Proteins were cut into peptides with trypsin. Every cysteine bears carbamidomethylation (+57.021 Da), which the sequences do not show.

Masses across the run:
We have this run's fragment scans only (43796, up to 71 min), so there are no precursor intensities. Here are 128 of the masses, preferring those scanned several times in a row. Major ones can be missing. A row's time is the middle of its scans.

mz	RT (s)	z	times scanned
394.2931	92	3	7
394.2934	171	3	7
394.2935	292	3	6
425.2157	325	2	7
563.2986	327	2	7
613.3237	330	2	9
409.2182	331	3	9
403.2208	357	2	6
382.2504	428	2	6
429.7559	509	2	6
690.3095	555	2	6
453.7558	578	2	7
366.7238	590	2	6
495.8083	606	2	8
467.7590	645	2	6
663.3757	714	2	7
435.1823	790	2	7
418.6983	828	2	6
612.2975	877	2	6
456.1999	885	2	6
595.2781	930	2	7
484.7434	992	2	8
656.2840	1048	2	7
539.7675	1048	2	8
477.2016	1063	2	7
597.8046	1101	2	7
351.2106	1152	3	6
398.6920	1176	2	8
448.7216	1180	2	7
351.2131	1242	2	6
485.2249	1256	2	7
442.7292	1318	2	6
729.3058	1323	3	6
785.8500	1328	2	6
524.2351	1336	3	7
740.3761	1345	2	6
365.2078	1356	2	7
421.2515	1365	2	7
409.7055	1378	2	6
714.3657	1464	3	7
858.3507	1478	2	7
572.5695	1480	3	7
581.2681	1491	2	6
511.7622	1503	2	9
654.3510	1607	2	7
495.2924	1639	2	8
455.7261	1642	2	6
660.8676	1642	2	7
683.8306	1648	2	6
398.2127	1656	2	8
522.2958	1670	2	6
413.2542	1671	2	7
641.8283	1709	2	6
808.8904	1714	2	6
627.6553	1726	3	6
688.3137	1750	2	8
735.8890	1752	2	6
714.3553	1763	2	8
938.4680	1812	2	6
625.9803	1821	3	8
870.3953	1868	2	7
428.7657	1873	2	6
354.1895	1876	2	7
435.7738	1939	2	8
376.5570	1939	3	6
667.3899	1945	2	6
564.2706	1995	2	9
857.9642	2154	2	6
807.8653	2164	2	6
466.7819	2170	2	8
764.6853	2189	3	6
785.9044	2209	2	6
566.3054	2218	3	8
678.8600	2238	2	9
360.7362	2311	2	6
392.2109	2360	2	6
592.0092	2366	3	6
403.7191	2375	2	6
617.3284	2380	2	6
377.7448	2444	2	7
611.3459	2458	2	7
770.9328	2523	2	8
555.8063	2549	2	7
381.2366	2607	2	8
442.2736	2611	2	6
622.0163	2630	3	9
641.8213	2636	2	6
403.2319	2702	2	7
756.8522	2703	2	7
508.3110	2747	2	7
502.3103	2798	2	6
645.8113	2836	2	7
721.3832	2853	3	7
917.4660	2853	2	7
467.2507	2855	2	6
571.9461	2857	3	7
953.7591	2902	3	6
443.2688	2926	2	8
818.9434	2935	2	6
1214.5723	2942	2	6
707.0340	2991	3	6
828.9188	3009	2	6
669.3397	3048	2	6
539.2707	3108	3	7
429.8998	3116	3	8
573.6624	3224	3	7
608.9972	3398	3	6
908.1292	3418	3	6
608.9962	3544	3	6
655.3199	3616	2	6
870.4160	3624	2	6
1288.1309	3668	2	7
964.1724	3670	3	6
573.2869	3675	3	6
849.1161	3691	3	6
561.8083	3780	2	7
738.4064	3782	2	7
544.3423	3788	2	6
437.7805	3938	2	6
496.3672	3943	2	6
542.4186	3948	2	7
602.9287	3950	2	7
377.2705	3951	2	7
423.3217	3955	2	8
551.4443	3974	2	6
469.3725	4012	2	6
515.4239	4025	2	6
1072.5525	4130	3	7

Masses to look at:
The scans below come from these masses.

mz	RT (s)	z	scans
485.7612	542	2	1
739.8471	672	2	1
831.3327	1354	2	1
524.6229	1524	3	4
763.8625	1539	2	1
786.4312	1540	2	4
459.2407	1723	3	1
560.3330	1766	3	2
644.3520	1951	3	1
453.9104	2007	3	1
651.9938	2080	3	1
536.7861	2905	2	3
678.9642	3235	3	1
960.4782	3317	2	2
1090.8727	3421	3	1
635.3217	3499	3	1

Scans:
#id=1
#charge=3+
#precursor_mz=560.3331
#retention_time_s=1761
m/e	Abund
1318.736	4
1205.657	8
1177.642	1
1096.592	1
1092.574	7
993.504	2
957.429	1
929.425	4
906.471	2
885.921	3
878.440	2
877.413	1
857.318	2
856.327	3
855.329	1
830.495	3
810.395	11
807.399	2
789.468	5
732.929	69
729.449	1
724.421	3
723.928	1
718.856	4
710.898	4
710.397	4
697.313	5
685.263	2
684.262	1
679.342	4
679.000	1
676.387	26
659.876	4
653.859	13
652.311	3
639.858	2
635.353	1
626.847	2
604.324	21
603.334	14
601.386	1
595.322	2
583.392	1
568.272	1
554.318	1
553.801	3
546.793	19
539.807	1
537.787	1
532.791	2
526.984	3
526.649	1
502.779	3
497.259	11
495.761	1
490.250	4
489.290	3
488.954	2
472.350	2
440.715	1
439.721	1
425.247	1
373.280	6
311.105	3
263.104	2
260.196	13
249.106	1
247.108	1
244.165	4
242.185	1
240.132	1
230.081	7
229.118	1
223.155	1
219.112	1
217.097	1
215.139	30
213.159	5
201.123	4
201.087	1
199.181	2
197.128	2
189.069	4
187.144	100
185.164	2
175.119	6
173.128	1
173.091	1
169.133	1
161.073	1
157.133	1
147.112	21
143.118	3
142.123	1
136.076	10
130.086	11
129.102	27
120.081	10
Top hit: TLIVRHETQEVLIK
Reliability: 99%
Fragment annotation:
mz,ion
129.102,y1-H2O
130.086,y1-NH3
147.112,y1
185.164,IV-CO internal
187.144,y3²⁺
197.128,b2-H2O
201.123,EV-CO internal
213.159,IV internal
215.139,b2
229.118,EV internal
242.185,y2-H2O
260.196,y2
373.280,y3
425.247,b7²⁺
472.350,y4
488.954,y12³⁺
489.290,y12³⁺ M+1
526.649,y13³⁺
539.807,b9²⁺
583.392,b5
595.322,b10-H2O²⁺
601.386,y5
604.324,b10²⁺
626.847,y10²⁺
653.859,b11²⁺
676.387,y11²⁺
710.397,b12²⁺
710.898,b12²⁺ M+1
723.928,y12-H2O²⁺
724.421,y12-NH3²⁺
729.449,y6
732.929,y12²⁺
789.468,y13²⁺
830.495,y7
1096.592,y9

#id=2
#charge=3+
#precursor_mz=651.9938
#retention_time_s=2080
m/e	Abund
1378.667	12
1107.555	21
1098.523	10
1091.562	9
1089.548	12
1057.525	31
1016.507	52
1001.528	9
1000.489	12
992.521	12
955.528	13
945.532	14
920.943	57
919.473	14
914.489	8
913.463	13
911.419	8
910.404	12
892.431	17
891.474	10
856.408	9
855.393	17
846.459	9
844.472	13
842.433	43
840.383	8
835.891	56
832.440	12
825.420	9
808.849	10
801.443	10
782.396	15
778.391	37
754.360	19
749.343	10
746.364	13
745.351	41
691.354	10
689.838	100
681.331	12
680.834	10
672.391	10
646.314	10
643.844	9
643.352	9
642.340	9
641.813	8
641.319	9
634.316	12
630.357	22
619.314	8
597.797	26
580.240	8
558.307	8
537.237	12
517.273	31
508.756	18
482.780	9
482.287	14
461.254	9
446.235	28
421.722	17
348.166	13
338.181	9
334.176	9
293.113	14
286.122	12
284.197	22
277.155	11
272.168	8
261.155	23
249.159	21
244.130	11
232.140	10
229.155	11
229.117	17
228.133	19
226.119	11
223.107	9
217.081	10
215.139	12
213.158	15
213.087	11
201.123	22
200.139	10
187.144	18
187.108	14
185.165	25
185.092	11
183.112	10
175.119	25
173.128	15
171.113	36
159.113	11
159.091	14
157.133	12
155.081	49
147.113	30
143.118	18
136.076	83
Top hit: LGLYEPSHGSAPDIAGQNK
Reliability: 99%
Fragment annotation:
mz,ion
136.076,imm Y
143.118,a2
147.113,y1
171.113,b2
185.092,PS internal
201.123,DI-CO internal
213.087,PD internal
229.117,DI internal
244.130,y2-NH3
249.159,LY-CO internal
261.155,y2
277.155,LY internal
284.197,b3
293.113,YE internal
334.176,GLY internal
421.722,y8²⁺
446.235,y4
517.273,y5
537.237,PSHGSA internal
597.797,y12²⁺
630.357,y6
646.314,parent-NH3³⁺
680.834,y14-H2O²⁺
681.331,y14-NH3²⁺
689.838,y14²⁺
745.351,y15-H2O²⁺
754.360,y15²⁺
835.891,y16²⁺
842.433,y8
892.431,y17²⁺
920.943,y18²⁺
1057.525,y11
1378.667,y14

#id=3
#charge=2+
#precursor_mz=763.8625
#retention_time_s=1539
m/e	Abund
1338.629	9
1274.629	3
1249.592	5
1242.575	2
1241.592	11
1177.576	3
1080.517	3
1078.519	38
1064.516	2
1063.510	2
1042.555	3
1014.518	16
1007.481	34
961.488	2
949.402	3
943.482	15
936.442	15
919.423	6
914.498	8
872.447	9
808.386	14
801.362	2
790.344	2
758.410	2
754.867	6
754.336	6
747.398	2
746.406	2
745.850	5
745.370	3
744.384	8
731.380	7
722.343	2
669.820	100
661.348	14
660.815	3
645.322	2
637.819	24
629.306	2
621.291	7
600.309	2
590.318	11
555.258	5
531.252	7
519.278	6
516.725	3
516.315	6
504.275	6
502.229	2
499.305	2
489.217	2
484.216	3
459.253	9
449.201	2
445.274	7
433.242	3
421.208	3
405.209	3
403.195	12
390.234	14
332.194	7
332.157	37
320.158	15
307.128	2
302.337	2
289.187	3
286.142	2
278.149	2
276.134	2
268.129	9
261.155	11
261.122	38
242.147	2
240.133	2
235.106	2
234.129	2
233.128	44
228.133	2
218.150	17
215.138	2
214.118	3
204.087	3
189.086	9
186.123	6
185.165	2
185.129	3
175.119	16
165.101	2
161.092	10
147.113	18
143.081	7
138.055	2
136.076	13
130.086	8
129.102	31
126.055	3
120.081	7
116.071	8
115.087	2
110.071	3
Top hit: STPYAAQM[Oxidation]AAETAAK
Reliability: 99%
Fragment annotation:
mz,ion
115.087,AA-CO internal
129.102,y1-H2O
130.086,y1-NH3
136.076,imm Y
143.081,AA internal
147.113,y1
161.092,a2
189.086,b2
218.150,y2
233.128,PY-CO internal
235.106,YA internal
261.122,PY internal
268.129,b3-H2O
286.142,b3
289.187,y3
390.234,y4
403.195,PYAA internal
421.208,a4
449.201,b4
502.229,b5-H2O
519.278,y5
531.252,y11-NH3²⁺
590.318,y6
621.291,y12²⁺
637.819,y13-CH4SO²⁺
660.815,y13-H2O²⁺
661.348,y7
669.820,y13²⁺
744.384,y8-CH4SO
808.386,y8
872.447,y9-CH4SO
919.423,y9-NH3
936.442,y9
943.482,y10-CH4SO
1007.481,y10
1014.518,y11-CH4SO
1078.519,y11
1177.576,y12-CH4SO
1241.592,y12
1274.629,y13-CH4SO
1338.629,y13

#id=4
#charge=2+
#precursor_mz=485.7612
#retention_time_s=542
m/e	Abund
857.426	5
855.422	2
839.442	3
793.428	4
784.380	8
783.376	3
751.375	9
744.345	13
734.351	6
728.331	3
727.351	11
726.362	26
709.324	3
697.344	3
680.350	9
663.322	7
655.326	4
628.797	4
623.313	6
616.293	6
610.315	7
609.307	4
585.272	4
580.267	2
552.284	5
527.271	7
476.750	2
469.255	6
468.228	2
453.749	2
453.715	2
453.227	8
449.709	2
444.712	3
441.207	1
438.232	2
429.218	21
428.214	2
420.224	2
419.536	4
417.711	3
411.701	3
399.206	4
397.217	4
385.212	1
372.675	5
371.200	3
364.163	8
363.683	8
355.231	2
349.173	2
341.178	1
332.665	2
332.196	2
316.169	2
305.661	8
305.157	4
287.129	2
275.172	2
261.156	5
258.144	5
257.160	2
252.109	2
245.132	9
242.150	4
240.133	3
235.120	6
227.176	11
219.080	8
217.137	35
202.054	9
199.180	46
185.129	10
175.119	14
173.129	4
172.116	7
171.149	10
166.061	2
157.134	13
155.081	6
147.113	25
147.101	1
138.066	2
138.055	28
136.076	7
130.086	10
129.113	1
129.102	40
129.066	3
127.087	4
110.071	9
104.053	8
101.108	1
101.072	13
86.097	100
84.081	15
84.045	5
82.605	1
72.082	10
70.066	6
Top hit: ILQM[Oxidation]HANK
Reliability: 99%
Fragment annotation:
mz,ion
84.045,imm Q-NH3
84.081,imm K-NH3
86.097,imm L/I
101.072,imm Q
101.108,imm K
104.053,imm M
110.071,imm H
129.102,y1-H2O
130.086,y1-NH3
147.113,y1
199.180,a2
227.176,b2
261.156,y2
332.196,y3
355.231,b3
364.163,y6-NH3²⁺
372.675,y6²⁺
397.217,y7-CH4SO²⁺
429.218,y7²⁺
469.255,y4
476.750,parent-H2O²⁺
616.293,y5
680.350,y6-CH4SO
744.345,y6
793.428,y7-CH4SO
857.426,y7

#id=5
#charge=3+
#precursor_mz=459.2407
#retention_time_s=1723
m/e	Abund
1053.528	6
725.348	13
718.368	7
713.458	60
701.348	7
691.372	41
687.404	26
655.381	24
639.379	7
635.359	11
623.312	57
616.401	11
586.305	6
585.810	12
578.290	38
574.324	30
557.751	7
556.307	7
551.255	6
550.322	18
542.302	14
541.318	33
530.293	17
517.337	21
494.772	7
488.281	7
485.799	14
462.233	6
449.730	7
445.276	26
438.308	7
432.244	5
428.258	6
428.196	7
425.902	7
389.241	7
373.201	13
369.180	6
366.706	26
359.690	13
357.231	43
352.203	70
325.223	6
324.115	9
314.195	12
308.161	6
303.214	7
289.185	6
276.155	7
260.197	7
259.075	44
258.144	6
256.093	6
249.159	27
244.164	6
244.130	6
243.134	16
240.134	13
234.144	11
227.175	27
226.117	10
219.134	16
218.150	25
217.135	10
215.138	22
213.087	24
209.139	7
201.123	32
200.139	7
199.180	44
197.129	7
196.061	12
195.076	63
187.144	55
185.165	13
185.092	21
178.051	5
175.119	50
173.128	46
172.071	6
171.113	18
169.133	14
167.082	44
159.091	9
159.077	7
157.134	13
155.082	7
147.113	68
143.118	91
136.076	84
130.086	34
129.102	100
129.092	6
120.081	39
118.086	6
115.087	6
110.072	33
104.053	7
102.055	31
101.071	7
Top hit: EM[Oxidation]EGSLPVKIEK
Reliability: 99%
Fragment annotation:
mz,ion
102.055,a1
104.053,imm M
129.102,y1-H2O
130.086,y1-NH3
147.113,y1
213.087,b2-CH4SO
258.144,y2-H2O
259.075,b2-H2O
276.155,y2
357.231,y6²⁺
389.241,y3
485.799,y9²⁺
517.337,y4
541.318,y10-H2O²⁺
550.322,y10²⁺
616.401,y5
713.458,y6

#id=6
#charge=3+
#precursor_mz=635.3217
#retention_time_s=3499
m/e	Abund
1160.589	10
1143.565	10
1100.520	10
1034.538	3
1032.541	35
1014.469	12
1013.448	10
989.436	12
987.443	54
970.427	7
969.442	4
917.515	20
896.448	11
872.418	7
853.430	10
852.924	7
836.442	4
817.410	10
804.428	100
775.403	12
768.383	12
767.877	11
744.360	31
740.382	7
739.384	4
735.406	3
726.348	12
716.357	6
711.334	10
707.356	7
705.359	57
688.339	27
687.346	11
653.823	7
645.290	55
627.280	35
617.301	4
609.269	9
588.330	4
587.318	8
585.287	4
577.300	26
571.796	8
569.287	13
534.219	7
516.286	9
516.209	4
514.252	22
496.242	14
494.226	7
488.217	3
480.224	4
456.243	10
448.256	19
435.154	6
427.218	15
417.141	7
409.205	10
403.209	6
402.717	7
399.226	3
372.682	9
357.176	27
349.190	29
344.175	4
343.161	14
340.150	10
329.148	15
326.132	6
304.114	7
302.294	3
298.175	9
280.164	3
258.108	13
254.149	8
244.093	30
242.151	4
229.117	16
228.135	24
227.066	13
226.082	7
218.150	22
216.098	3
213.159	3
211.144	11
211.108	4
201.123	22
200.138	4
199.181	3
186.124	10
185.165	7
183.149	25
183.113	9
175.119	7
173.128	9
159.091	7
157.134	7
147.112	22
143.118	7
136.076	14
Top hit: PISESMVQDIVQEVMAK
Reliability: 99%
Fragment annotation:
mz,ion
147.112,y1
183.149,a2
185.165,IV-CO internal
200.138,y2-H2O
201.123,y2-NH3
211.144,b2
213.159,IV internal
216.098,QD-CO internal
218.150,y2
228.135,VQ internal
229.117,DI internal
244.093,QD internal
258.108,QE internal
280.164,b3-H2O
298.175,b3
304.114,SES internal
343.161,VQD internal
344.175,y6-H2O²⁺
349.190,y3
357.176,QDI internal
399.226,a4
402.717,y7²⁺
409.205,b4-H2O
427.218,b4
435.154,SESM internal
448.256,y4
456.243,VQDI internal
488.217,QEVM internal
496.242,b5-H2O
514.252,b5
571.796,y10-H2O²⁺
577.300,y5
627.280,b6-H2O
645.290,b6
687.346,y6-H2O
688.339,y6-NH3
705.359,y6
726.348,b7-H2O
744.360,b7
804.428,y7
872.418,b8
917.515,y8
969.442,b9-H2O
970.427,b9-NH3
987.443,b9
1032.541,y9
1100.520,b10
1143.565,y10-NH3
1160.589,y10

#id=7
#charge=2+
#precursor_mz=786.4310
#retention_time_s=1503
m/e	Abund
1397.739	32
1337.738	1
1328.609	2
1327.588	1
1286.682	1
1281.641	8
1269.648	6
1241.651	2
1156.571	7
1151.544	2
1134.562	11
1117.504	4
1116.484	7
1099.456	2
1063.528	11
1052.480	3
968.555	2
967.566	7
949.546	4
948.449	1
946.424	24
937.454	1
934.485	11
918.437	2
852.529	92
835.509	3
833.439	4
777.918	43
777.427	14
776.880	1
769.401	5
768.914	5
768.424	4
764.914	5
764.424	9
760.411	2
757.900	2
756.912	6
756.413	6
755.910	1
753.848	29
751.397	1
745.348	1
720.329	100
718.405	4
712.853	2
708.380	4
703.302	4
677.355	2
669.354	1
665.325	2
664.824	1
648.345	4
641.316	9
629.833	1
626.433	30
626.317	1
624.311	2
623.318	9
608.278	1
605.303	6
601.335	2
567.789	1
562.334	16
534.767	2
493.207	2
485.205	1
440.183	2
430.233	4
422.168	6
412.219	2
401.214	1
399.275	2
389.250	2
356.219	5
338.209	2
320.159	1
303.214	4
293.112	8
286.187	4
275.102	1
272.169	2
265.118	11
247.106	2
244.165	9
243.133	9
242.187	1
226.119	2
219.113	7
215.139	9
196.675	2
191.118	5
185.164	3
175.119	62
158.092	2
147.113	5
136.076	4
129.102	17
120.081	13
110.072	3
Top hit: AFTERDPEPIIKR
Reliability: 50%
Other possibilities: AFTERDPEPILKR, probability 50%
Mass alone cannot separate the I and L versions.
Fragment annotation for the leading candidate:
mz,ion
120.081,imm F
158.092,y1-NH3
175.119,y1
191.118,a2
219.113,b2
242.187,IK internal
286.187,y2-NH3
303.214,y2
320.159,b3
399.275,y3-NH3
562.334,y9²⁺
605.303,b5
626.317,b11-H2O²⁺
626.433,y5
703.302,b6-NH3
720.329,b6
777.427,parent-H2O²⁺
777.918,parent-NH3²⁺
835.509,y7-NH3
852.529,y7
918.437,a8
946.424,b8
949.546,y8-H2O
1156.571,b10
1241.651,a11
1269.648,b11
1397.739,b12

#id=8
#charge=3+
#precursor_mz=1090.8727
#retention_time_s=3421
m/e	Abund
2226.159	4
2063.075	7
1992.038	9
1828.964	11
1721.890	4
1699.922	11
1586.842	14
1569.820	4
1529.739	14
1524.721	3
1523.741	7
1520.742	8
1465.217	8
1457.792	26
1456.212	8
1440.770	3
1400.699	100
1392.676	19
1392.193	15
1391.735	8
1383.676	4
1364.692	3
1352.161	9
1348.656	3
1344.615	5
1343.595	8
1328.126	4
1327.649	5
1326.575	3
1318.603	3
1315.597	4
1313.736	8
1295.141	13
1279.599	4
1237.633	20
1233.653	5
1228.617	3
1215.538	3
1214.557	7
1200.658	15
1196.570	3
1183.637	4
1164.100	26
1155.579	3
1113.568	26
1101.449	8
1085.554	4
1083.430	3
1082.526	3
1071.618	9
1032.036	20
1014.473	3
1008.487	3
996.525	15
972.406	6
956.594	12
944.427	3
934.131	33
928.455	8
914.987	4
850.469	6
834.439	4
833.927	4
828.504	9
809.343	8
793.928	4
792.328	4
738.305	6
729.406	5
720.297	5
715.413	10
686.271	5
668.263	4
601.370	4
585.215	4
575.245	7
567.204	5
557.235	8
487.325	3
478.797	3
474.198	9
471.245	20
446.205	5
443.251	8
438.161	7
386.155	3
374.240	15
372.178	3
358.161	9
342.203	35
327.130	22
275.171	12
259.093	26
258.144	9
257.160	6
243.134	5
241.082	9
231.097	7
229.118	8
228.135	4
Top hit: LVEEPNDFTYAYELEGSIEDKLNNIVQK
Reliability: 99%
Fragment annotation:
mz,ion
228.135,LN internal
229.118,VE internal
231.097,EE-CO internal
241.082,EE-H2O internal
243.134,EL internal
257.160,y2-H2O
258.144,y2-NH3
259.093,EE internal
275.171,y2
327.130,PND internal
342.203,b3
358.161,VEE internal
372.178,ELE internal
374.240,y3
443.251,a4
471.245,b4
474.198,PNDF internal
478.797,y8²⁺
487.325,y4
575.245,PNDFT internal
601.370,y5
715.413,y6
729.406,y13²⁺
793.928,y14²⁺
828.504,y7
850.469,y15²⁺
914.987,y16²⁺
944.427,b8
956.594,y8
996.525,y17²⁺
1032.036,y18²⁺
1071.618,y9
1113.568,y19²⁺
1155.579,y20-NH3²⁺
1164.100,y20²⁺
1183.637,y10-NH3
1200.658,y10
1228.617,y21-H2O²⁺
1237.633,y21²⁺
1279.599,b11
1295.141,y22²⁺
1313.736,y11
1352.161,y23²⁺
1392.193,y24-NH3²⁺
1400.699,y24²⁺
1440.770,y13-NH3
1456.212,y25-H2O²⁺
1457.792,y13
1465.217,y25²⁺
1520.742,y26-H2O²⁺
1529.739,y26²⁺
1569.820,y14-NH3
1586.842,y14
1699.922,y15
1828.964,y16
1992.038,y17
2063.075,y18
2226.159,y19

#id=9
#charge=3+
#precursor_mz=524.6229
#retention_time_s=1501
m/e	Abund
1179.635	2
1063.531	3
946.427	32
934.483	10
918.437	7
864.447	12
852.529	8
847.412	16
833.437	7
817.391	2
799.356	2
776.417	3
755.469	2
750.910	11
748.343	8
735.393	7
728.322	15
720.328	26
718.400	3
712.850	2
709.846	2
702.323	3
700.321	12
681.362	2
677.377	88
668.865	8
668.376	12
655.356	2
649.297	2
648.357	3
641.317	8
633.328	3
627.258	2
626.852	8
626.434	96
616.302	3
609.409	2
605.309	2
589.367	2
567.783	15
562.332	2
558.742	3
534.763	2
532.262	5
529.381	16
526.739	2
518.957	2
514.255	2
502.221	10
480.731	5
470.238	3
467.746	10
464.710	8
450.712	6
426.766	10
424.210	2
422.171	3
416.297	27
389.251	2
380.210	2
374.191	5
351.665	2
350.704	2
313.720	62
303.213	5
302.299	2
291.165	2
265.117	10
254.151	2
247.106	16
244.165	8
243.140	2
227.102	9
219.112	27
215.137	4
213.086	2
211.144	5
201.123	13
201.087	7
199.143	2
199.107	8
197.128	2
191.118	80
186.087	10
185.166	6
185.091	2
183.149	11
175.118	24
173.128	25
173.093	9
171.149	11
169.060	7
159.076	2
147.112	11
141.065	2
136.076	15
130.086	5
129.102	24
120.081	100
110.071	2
Top hit: AFTERDPEPIIKR
Reliability: 50%
Other possibilities: AFTERDPEPILKR, probability 50%
Mass alone cannot separate the I and L versions.
Fragment annotation for the leading candidate:
mz,ion
120.081,imm F
175.118,y1
183.149,PI-CO internal
185.091,DP-CO internal
191.118,a2
199.107,PE-CO internal
211.144,PI internal
213.086,DP internal
219.112,b2
227.102,PE internal
303.213,y2
313.720,y5²⁺
351.665,b6-H2O²⁺
416.297,y3
426.766,y7²⁺
464.710,b8-H2O²⁺
502.221,TERD internal
529.381,y4
562.332,y9²⁺
605.309,b5
609.409,y5-NH3
626.434,y5
626.852,y10²⁺
668.376,y11-H2O²⁺
668.865,y11-NH3²⁺
677.377,y11²⁺
702.323,b6-H2O
720.328,b6
750.910,y12²⁺
755.469,y6
852.529,y7
946.427,b8

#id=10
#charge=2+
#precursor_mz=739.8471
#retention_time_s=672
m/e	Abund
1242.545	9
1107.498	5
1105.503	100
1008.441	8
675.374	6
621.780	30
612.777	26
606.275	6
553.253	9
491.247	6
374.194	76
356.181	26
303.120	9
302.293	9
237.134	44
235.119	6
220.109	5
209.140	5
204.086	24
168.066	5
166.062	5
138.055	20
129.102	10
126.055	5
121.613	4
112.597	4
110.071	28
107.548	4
Top hit: VHHPSVTDDESQK
Reliability: 90%
Fragment annotation:
mz,ion
110.071,imm H
129.102,y1-H2O
209.140,a2
235.119,HP internal
237.134,b2
356.181,b3-H2O
374.194,b3
491.247,y4
553.253,y10²⁺
606.275,y5
612.777,y11-H2O²⁺
621.780,y11²⁺
1008.441,y9
1105.503,y10
1242.545,y11

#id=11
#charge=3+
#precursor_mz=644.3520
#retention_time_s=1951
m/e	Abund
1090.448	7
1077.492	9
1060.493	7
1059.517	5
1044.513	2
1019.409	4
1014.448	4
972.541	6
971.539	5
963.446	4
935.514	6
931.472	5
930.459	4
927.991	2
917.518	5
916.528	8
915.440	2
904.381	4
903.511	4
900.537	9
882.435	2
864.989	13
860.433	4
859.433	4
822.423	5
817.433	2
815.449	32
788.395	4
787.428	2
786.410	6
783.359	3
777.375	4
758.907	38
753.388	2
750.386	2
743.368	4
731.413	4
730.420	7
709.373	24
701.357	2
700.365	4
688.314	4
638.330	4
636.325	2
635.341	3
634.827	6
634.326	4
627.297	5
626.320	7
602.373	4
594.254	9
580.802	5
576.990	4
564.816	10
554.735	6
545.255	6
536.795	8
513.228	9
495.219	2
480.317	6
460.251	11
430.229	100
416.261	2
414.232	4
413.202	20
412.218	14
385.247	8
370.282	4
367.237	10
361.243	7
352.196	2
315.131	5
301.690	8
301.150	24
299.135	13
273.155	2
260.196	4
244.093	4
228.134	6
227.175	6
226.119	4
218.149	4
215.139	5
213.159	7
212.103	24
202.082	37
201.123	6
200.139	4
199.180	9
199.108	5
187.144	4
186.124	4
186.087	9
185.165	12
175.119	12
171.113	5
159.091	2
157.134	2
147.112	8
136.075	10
Top hit: SNVIVKENESLDSALRR selected as M+1
Reliability: 99%
Fragment annotation:
mz,ion
175.119,y1
202.082,b2
273.155,a3
301.150,b3
301.690,y5²⁺
414.232,b4
576.990,y15³⁺
580.802,y10²⁺
602.373,y5
636.325,y11-H2O²⁺
709.373,y12²⁺
758.907,y13²⁺
815.449,y14²⁺
864.989,y15²⁺
917.518,y8

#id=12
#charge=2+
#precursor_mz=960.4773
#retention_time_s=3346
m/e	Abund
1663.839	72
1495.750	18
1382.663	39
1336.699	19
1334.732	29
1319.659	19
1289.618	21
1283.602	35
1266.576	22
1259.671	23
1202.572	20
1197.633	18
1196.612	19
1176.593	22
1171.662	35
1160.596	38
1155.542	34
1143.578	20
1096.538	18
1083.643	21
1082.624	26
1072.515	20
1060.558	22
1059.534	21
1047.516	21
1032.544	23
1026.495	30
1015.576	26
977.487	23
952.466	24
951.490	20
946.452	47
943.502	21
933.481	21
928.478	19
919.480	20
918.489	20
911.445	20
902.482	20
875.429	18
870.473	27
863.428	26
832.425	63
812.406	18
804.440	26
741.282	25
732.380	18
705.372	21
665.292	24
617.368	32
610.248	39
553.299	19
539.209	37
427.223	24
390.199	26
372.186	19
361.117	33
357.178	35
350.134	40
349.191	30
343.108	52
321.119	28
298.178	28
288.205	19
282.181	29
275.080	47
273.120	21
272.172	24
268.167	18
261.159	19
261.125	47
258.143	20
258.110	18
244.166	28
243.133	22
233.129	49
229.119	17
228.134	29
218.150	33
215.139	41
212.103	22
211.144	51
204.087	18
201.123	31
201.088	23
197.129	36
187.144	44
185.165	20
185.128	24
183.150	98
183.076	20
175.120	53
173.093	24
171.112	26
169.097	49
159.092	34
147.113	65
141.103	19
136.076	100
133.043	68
Compared with scan 6, the neutral mass is about 16.00 Da heavier. Shared peaks include scan 6's b4, y1, y2, y3, y6, y7, y9 and y10.
Top hit: PISESM[Oxidation]VQDIVQEVMAK
Reliability: 99%
Fragment annotation:
mz,ion
147.113,y1
183.150,a2
201.123,y2-NH3
211.144,b2
218.150,y2
298.178,b3
349.191,y3
427.223,b4
705.372,y6
804.440,y7
928.478,parent-CH4SO²⁺
1032.544,y9
1143.578,y10-NH3
1160.596,y10
1259.671,y11

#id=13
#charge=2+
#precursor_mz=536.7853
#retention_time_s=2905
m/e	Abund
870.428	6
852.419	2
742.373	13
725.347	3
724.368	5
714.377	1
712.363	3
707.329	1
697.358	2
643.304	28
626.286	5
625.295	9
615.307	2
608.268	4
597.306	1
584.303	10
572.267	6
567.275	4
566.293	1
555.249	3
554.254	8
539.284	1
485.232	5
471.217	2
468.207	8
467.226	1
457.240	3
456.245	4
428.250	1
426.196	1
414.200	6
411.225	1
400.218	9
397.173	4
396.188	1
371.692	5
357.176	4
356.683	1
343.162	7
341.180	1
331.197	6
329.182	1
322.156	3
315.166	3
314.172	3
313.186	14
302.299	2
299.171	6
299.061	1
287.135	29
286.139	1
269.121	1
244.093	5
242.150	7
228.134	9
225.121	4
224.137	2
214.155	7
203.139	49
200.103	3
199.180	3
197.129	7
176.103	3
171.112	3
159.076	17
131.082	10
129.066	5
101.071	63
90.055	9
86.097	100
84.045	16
Top hit: SAQLGDAVQLA
Reliability: 99%
Fragment annotation:
mz,ion
84.045,imm Q-NH3
86.097,imm L/I
90.055,y1
101.071,imm Q
131.082,a2
159.076,b2
171.112,LG internal
200.103,AQ internal
203.139,y2
214.155,QL-CO internal
228.134,VQ internal
242.150,QL internal
244.093,GDA internal
269.121,b3-H2O
286.139,LGD internal
287.135,b3
299.171,QLG internal
313.186,y3-H2O
314.172,y3-NH3
331.197,y3
343.162,GDAV internal
357.176,LGDA internal
400.218,b4
414.200,QLGD internal
457.240,b5
554.254,b6-H2O
572.267,b6
615.307,a7
625.295,b7-H2O
643.304,b7
714.377,a8
724.368,b8-H2O
725.347,b8-NH3
742.373,b8
852.419,b9-H2O
870.428,b9

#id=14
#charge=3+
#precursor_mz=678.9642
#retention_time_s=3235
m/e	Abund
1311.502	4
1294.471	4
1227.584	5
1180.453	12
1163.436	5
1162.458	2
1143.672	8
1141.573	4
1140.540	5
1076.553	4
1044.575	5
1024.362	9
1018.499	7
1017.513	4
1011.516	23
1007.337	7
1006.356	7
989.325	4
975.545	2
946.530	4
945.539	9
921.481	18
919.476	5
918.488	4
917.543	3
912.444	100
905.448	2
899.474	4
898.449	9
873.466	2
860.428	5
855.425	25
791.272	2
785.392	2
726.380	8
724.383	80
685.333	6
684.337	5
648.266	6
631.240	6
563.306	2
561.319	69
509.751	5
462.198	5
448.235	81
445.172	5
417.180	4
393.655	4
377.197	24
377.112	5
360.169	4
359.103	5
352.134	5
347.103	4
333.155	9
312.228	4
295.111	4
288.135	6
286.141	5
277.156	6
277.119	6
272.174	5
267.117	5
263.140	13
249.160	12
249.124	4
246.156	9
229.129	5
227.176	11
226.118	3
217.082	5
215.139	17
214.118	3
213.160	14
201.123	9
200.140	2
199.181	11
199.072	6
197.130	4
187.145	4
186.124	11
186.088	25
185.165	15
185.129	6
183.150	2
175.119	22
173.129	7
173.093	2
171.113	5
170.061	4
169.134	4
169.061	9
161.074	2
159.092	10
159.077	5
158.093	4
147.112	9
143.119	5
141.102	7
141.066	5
Top hit: ANFEGECSEVGMYLAMAR
Reliability: 85%
Fragment annotation:
mz,ion
158.093,a2
169.061,b2-NH3
175.119,y1
185.129,LA internal
186.088,b2
199.072,SE-H2O internal
217.082,SE internal
229.129,y2-NH3
246.156,y2
249.124,FE-CO internal
249.160,YL-CO internal
267.117,MY-CO internal
277.119,FE internal
277.156,YL internal
286.141,EVG internal
295.111,MY internal
333.155,b3
347.103,GEC internal
352.134,GMY internal
359.103,ECS-H2O internal
360.169,y3-NH3
377.112,ECS internal
377.197,y3
417.180,EVGM internal
445.172,b4-NH3
448.235,y4
462.198,b4
561.319,y5
631.240,b6-NH3
648.266,b6
724.383,y6
791.272,b7-NH3
855.425,y7
912.444,y8
1006.356,b9-H2O
1007.337,b9-NH3
1011.516,y9
1024.362,b9
1162.458,b11-H2O
1163.436,b11-NH3
1180.453,b11
1227.584,y11
1294.471,b12-NH3
1311.502,b12

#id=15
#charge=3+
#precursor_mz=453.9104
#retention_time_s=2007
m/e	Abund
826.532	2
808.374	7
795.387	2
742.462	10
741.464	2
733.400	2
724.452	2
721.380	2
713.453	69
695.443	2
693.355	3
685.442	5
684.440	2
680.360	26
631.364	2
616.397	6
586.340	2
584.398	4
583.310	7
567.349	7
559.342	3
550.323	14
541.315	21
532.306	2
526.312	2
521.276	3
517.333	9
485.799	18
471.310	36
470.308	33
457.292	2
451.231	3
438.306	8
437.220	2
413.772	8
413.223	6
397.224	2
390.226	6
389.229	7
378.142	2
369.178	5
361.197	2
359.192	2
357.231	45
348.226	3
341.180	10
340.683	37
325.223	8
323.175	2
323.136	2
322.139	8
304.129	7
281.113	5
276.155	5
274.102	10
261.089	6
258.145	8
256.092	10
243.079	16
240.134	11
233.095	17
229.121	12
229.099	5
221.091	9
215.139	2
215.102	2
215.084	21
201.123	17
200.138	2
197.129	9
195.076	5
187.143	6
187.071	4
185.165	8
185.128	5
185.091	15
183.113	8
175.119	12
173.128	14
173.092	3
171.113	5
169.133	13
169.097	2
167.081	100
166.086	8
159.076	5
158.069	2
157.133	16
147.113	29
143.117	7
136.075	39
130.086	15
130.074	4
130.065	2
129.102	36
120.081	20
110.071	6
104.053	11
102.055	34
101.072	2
Relative to scan 5, the neutral mass is about 15.99 Da lighter. The peaks in common include that scan's y1, y2, y4, y5, y6, y6²⁺, y9²⁺ and y10²⁺.
Top hit: EMEGSLPVKIEK
Reliability: 99%
Fragment annotation:
mz,ion
102.055,a1
104.053,imm M
129.102,y1-H2O
130.086,y1-NH3
147.113,y1
233.095,a2
243.079,b2-H2O
256.092,EGS-H2O internal
258.145,y2-H2O
261.089,b2
274.102,EGS internal
276.155,y2
325.223,PVK internal
348.226,y6-H2O²⁺
357.231,y6²⁺
413.772,y7²⁺
438.306,LPVK internal
457.292,y8²⁺
485.799,y9²⁺
517.333,y4
541.315,y10-H2O²⁺
550.323,y10²⁺
567.349,PVKIE internal
616.397,y5
680.360,parent²⁺
695.443,y6-H2O
713.453,y6
826.532,y7

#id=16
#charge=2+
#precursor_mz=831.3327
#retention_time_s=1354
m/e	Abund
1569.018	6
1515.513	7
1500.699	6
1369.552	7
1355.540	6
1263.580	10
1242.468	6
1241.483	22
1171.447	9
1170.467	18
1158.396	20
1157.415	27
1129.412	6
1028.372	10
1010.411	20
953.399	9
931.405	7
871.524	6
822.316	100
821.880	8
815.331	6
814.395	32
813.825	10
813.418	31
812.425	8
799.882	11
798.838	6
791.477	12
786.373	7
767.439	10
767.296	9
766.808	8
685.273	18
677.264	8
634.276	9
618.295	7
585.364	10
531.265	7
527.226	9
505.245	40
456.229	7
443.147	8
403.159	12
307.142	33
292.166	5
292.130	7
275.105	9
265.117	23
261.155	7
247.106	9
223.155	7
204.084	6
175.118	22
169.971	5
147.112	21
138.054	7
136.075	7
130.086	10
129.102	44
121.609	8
Top hit: EYQACGPAEEPTCK and a sodium ion in place of a proton (+21.982 Da), position not fixed by the fragments
Reliability: 90%
Fragment annotation:
mz,ion
129.102,y1-H2O
130.086,y1-NH3
136.075,imm Y
147.112,y1
265.117,a2
275.105,b2-H2O
292.130,YQ internal
307.142,y2
403.159,b3-H2O
505.245,y4
634.276,y5
685.273,y12²⁺
766.808,y13²⁺
767.296,y6-H2O
822.316,parent-H2O²⁺
953.399,y8
1010.411,y9
1028.372,b9
1157.415,b10
1170.467,y10
1241.483,y11
1355.540,b12
1369.552,y12

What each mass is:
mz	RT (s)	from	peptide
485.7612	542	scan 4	ILQM[Oxidation]HANK
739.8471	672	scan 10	VHHPSVTDDESQK
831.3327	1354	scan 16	EYQACGPAEEPTCK, carrying a sodium ion in place of a proton (+21.982 Da) at an undetermined site
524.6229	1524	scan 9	AFTERDPEPIIKR (I or L uncertain)
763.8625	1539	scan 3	STPYAAQM[Oxidation]AAETAAK
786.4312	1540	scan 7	AFTERDPEPIIKR (I or L uncertain)
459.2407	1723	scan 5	EM[Oxidation]EGSLPVKIEK
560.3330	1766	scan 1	TLIVRHETQEVLIK
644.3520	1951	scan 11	SNVIVKENESLDSALRR selected as M+1
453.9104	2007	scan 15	EMEGSLPVKIEK
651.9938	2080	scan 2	LGLYEPSHGSAPDIAGQNK
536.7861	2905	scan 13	SAQLGDAVQLA
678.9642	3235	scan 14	ANFEGECSEVGMYLAMAR
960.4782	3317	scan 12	PISESM[Oxidation]VQDIVQEVMAK
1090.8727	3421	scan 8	LVEEPNDFTYAYELEGSIEDKLNNIVQK
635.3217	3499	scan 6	PISESMVQDIVQEVMAK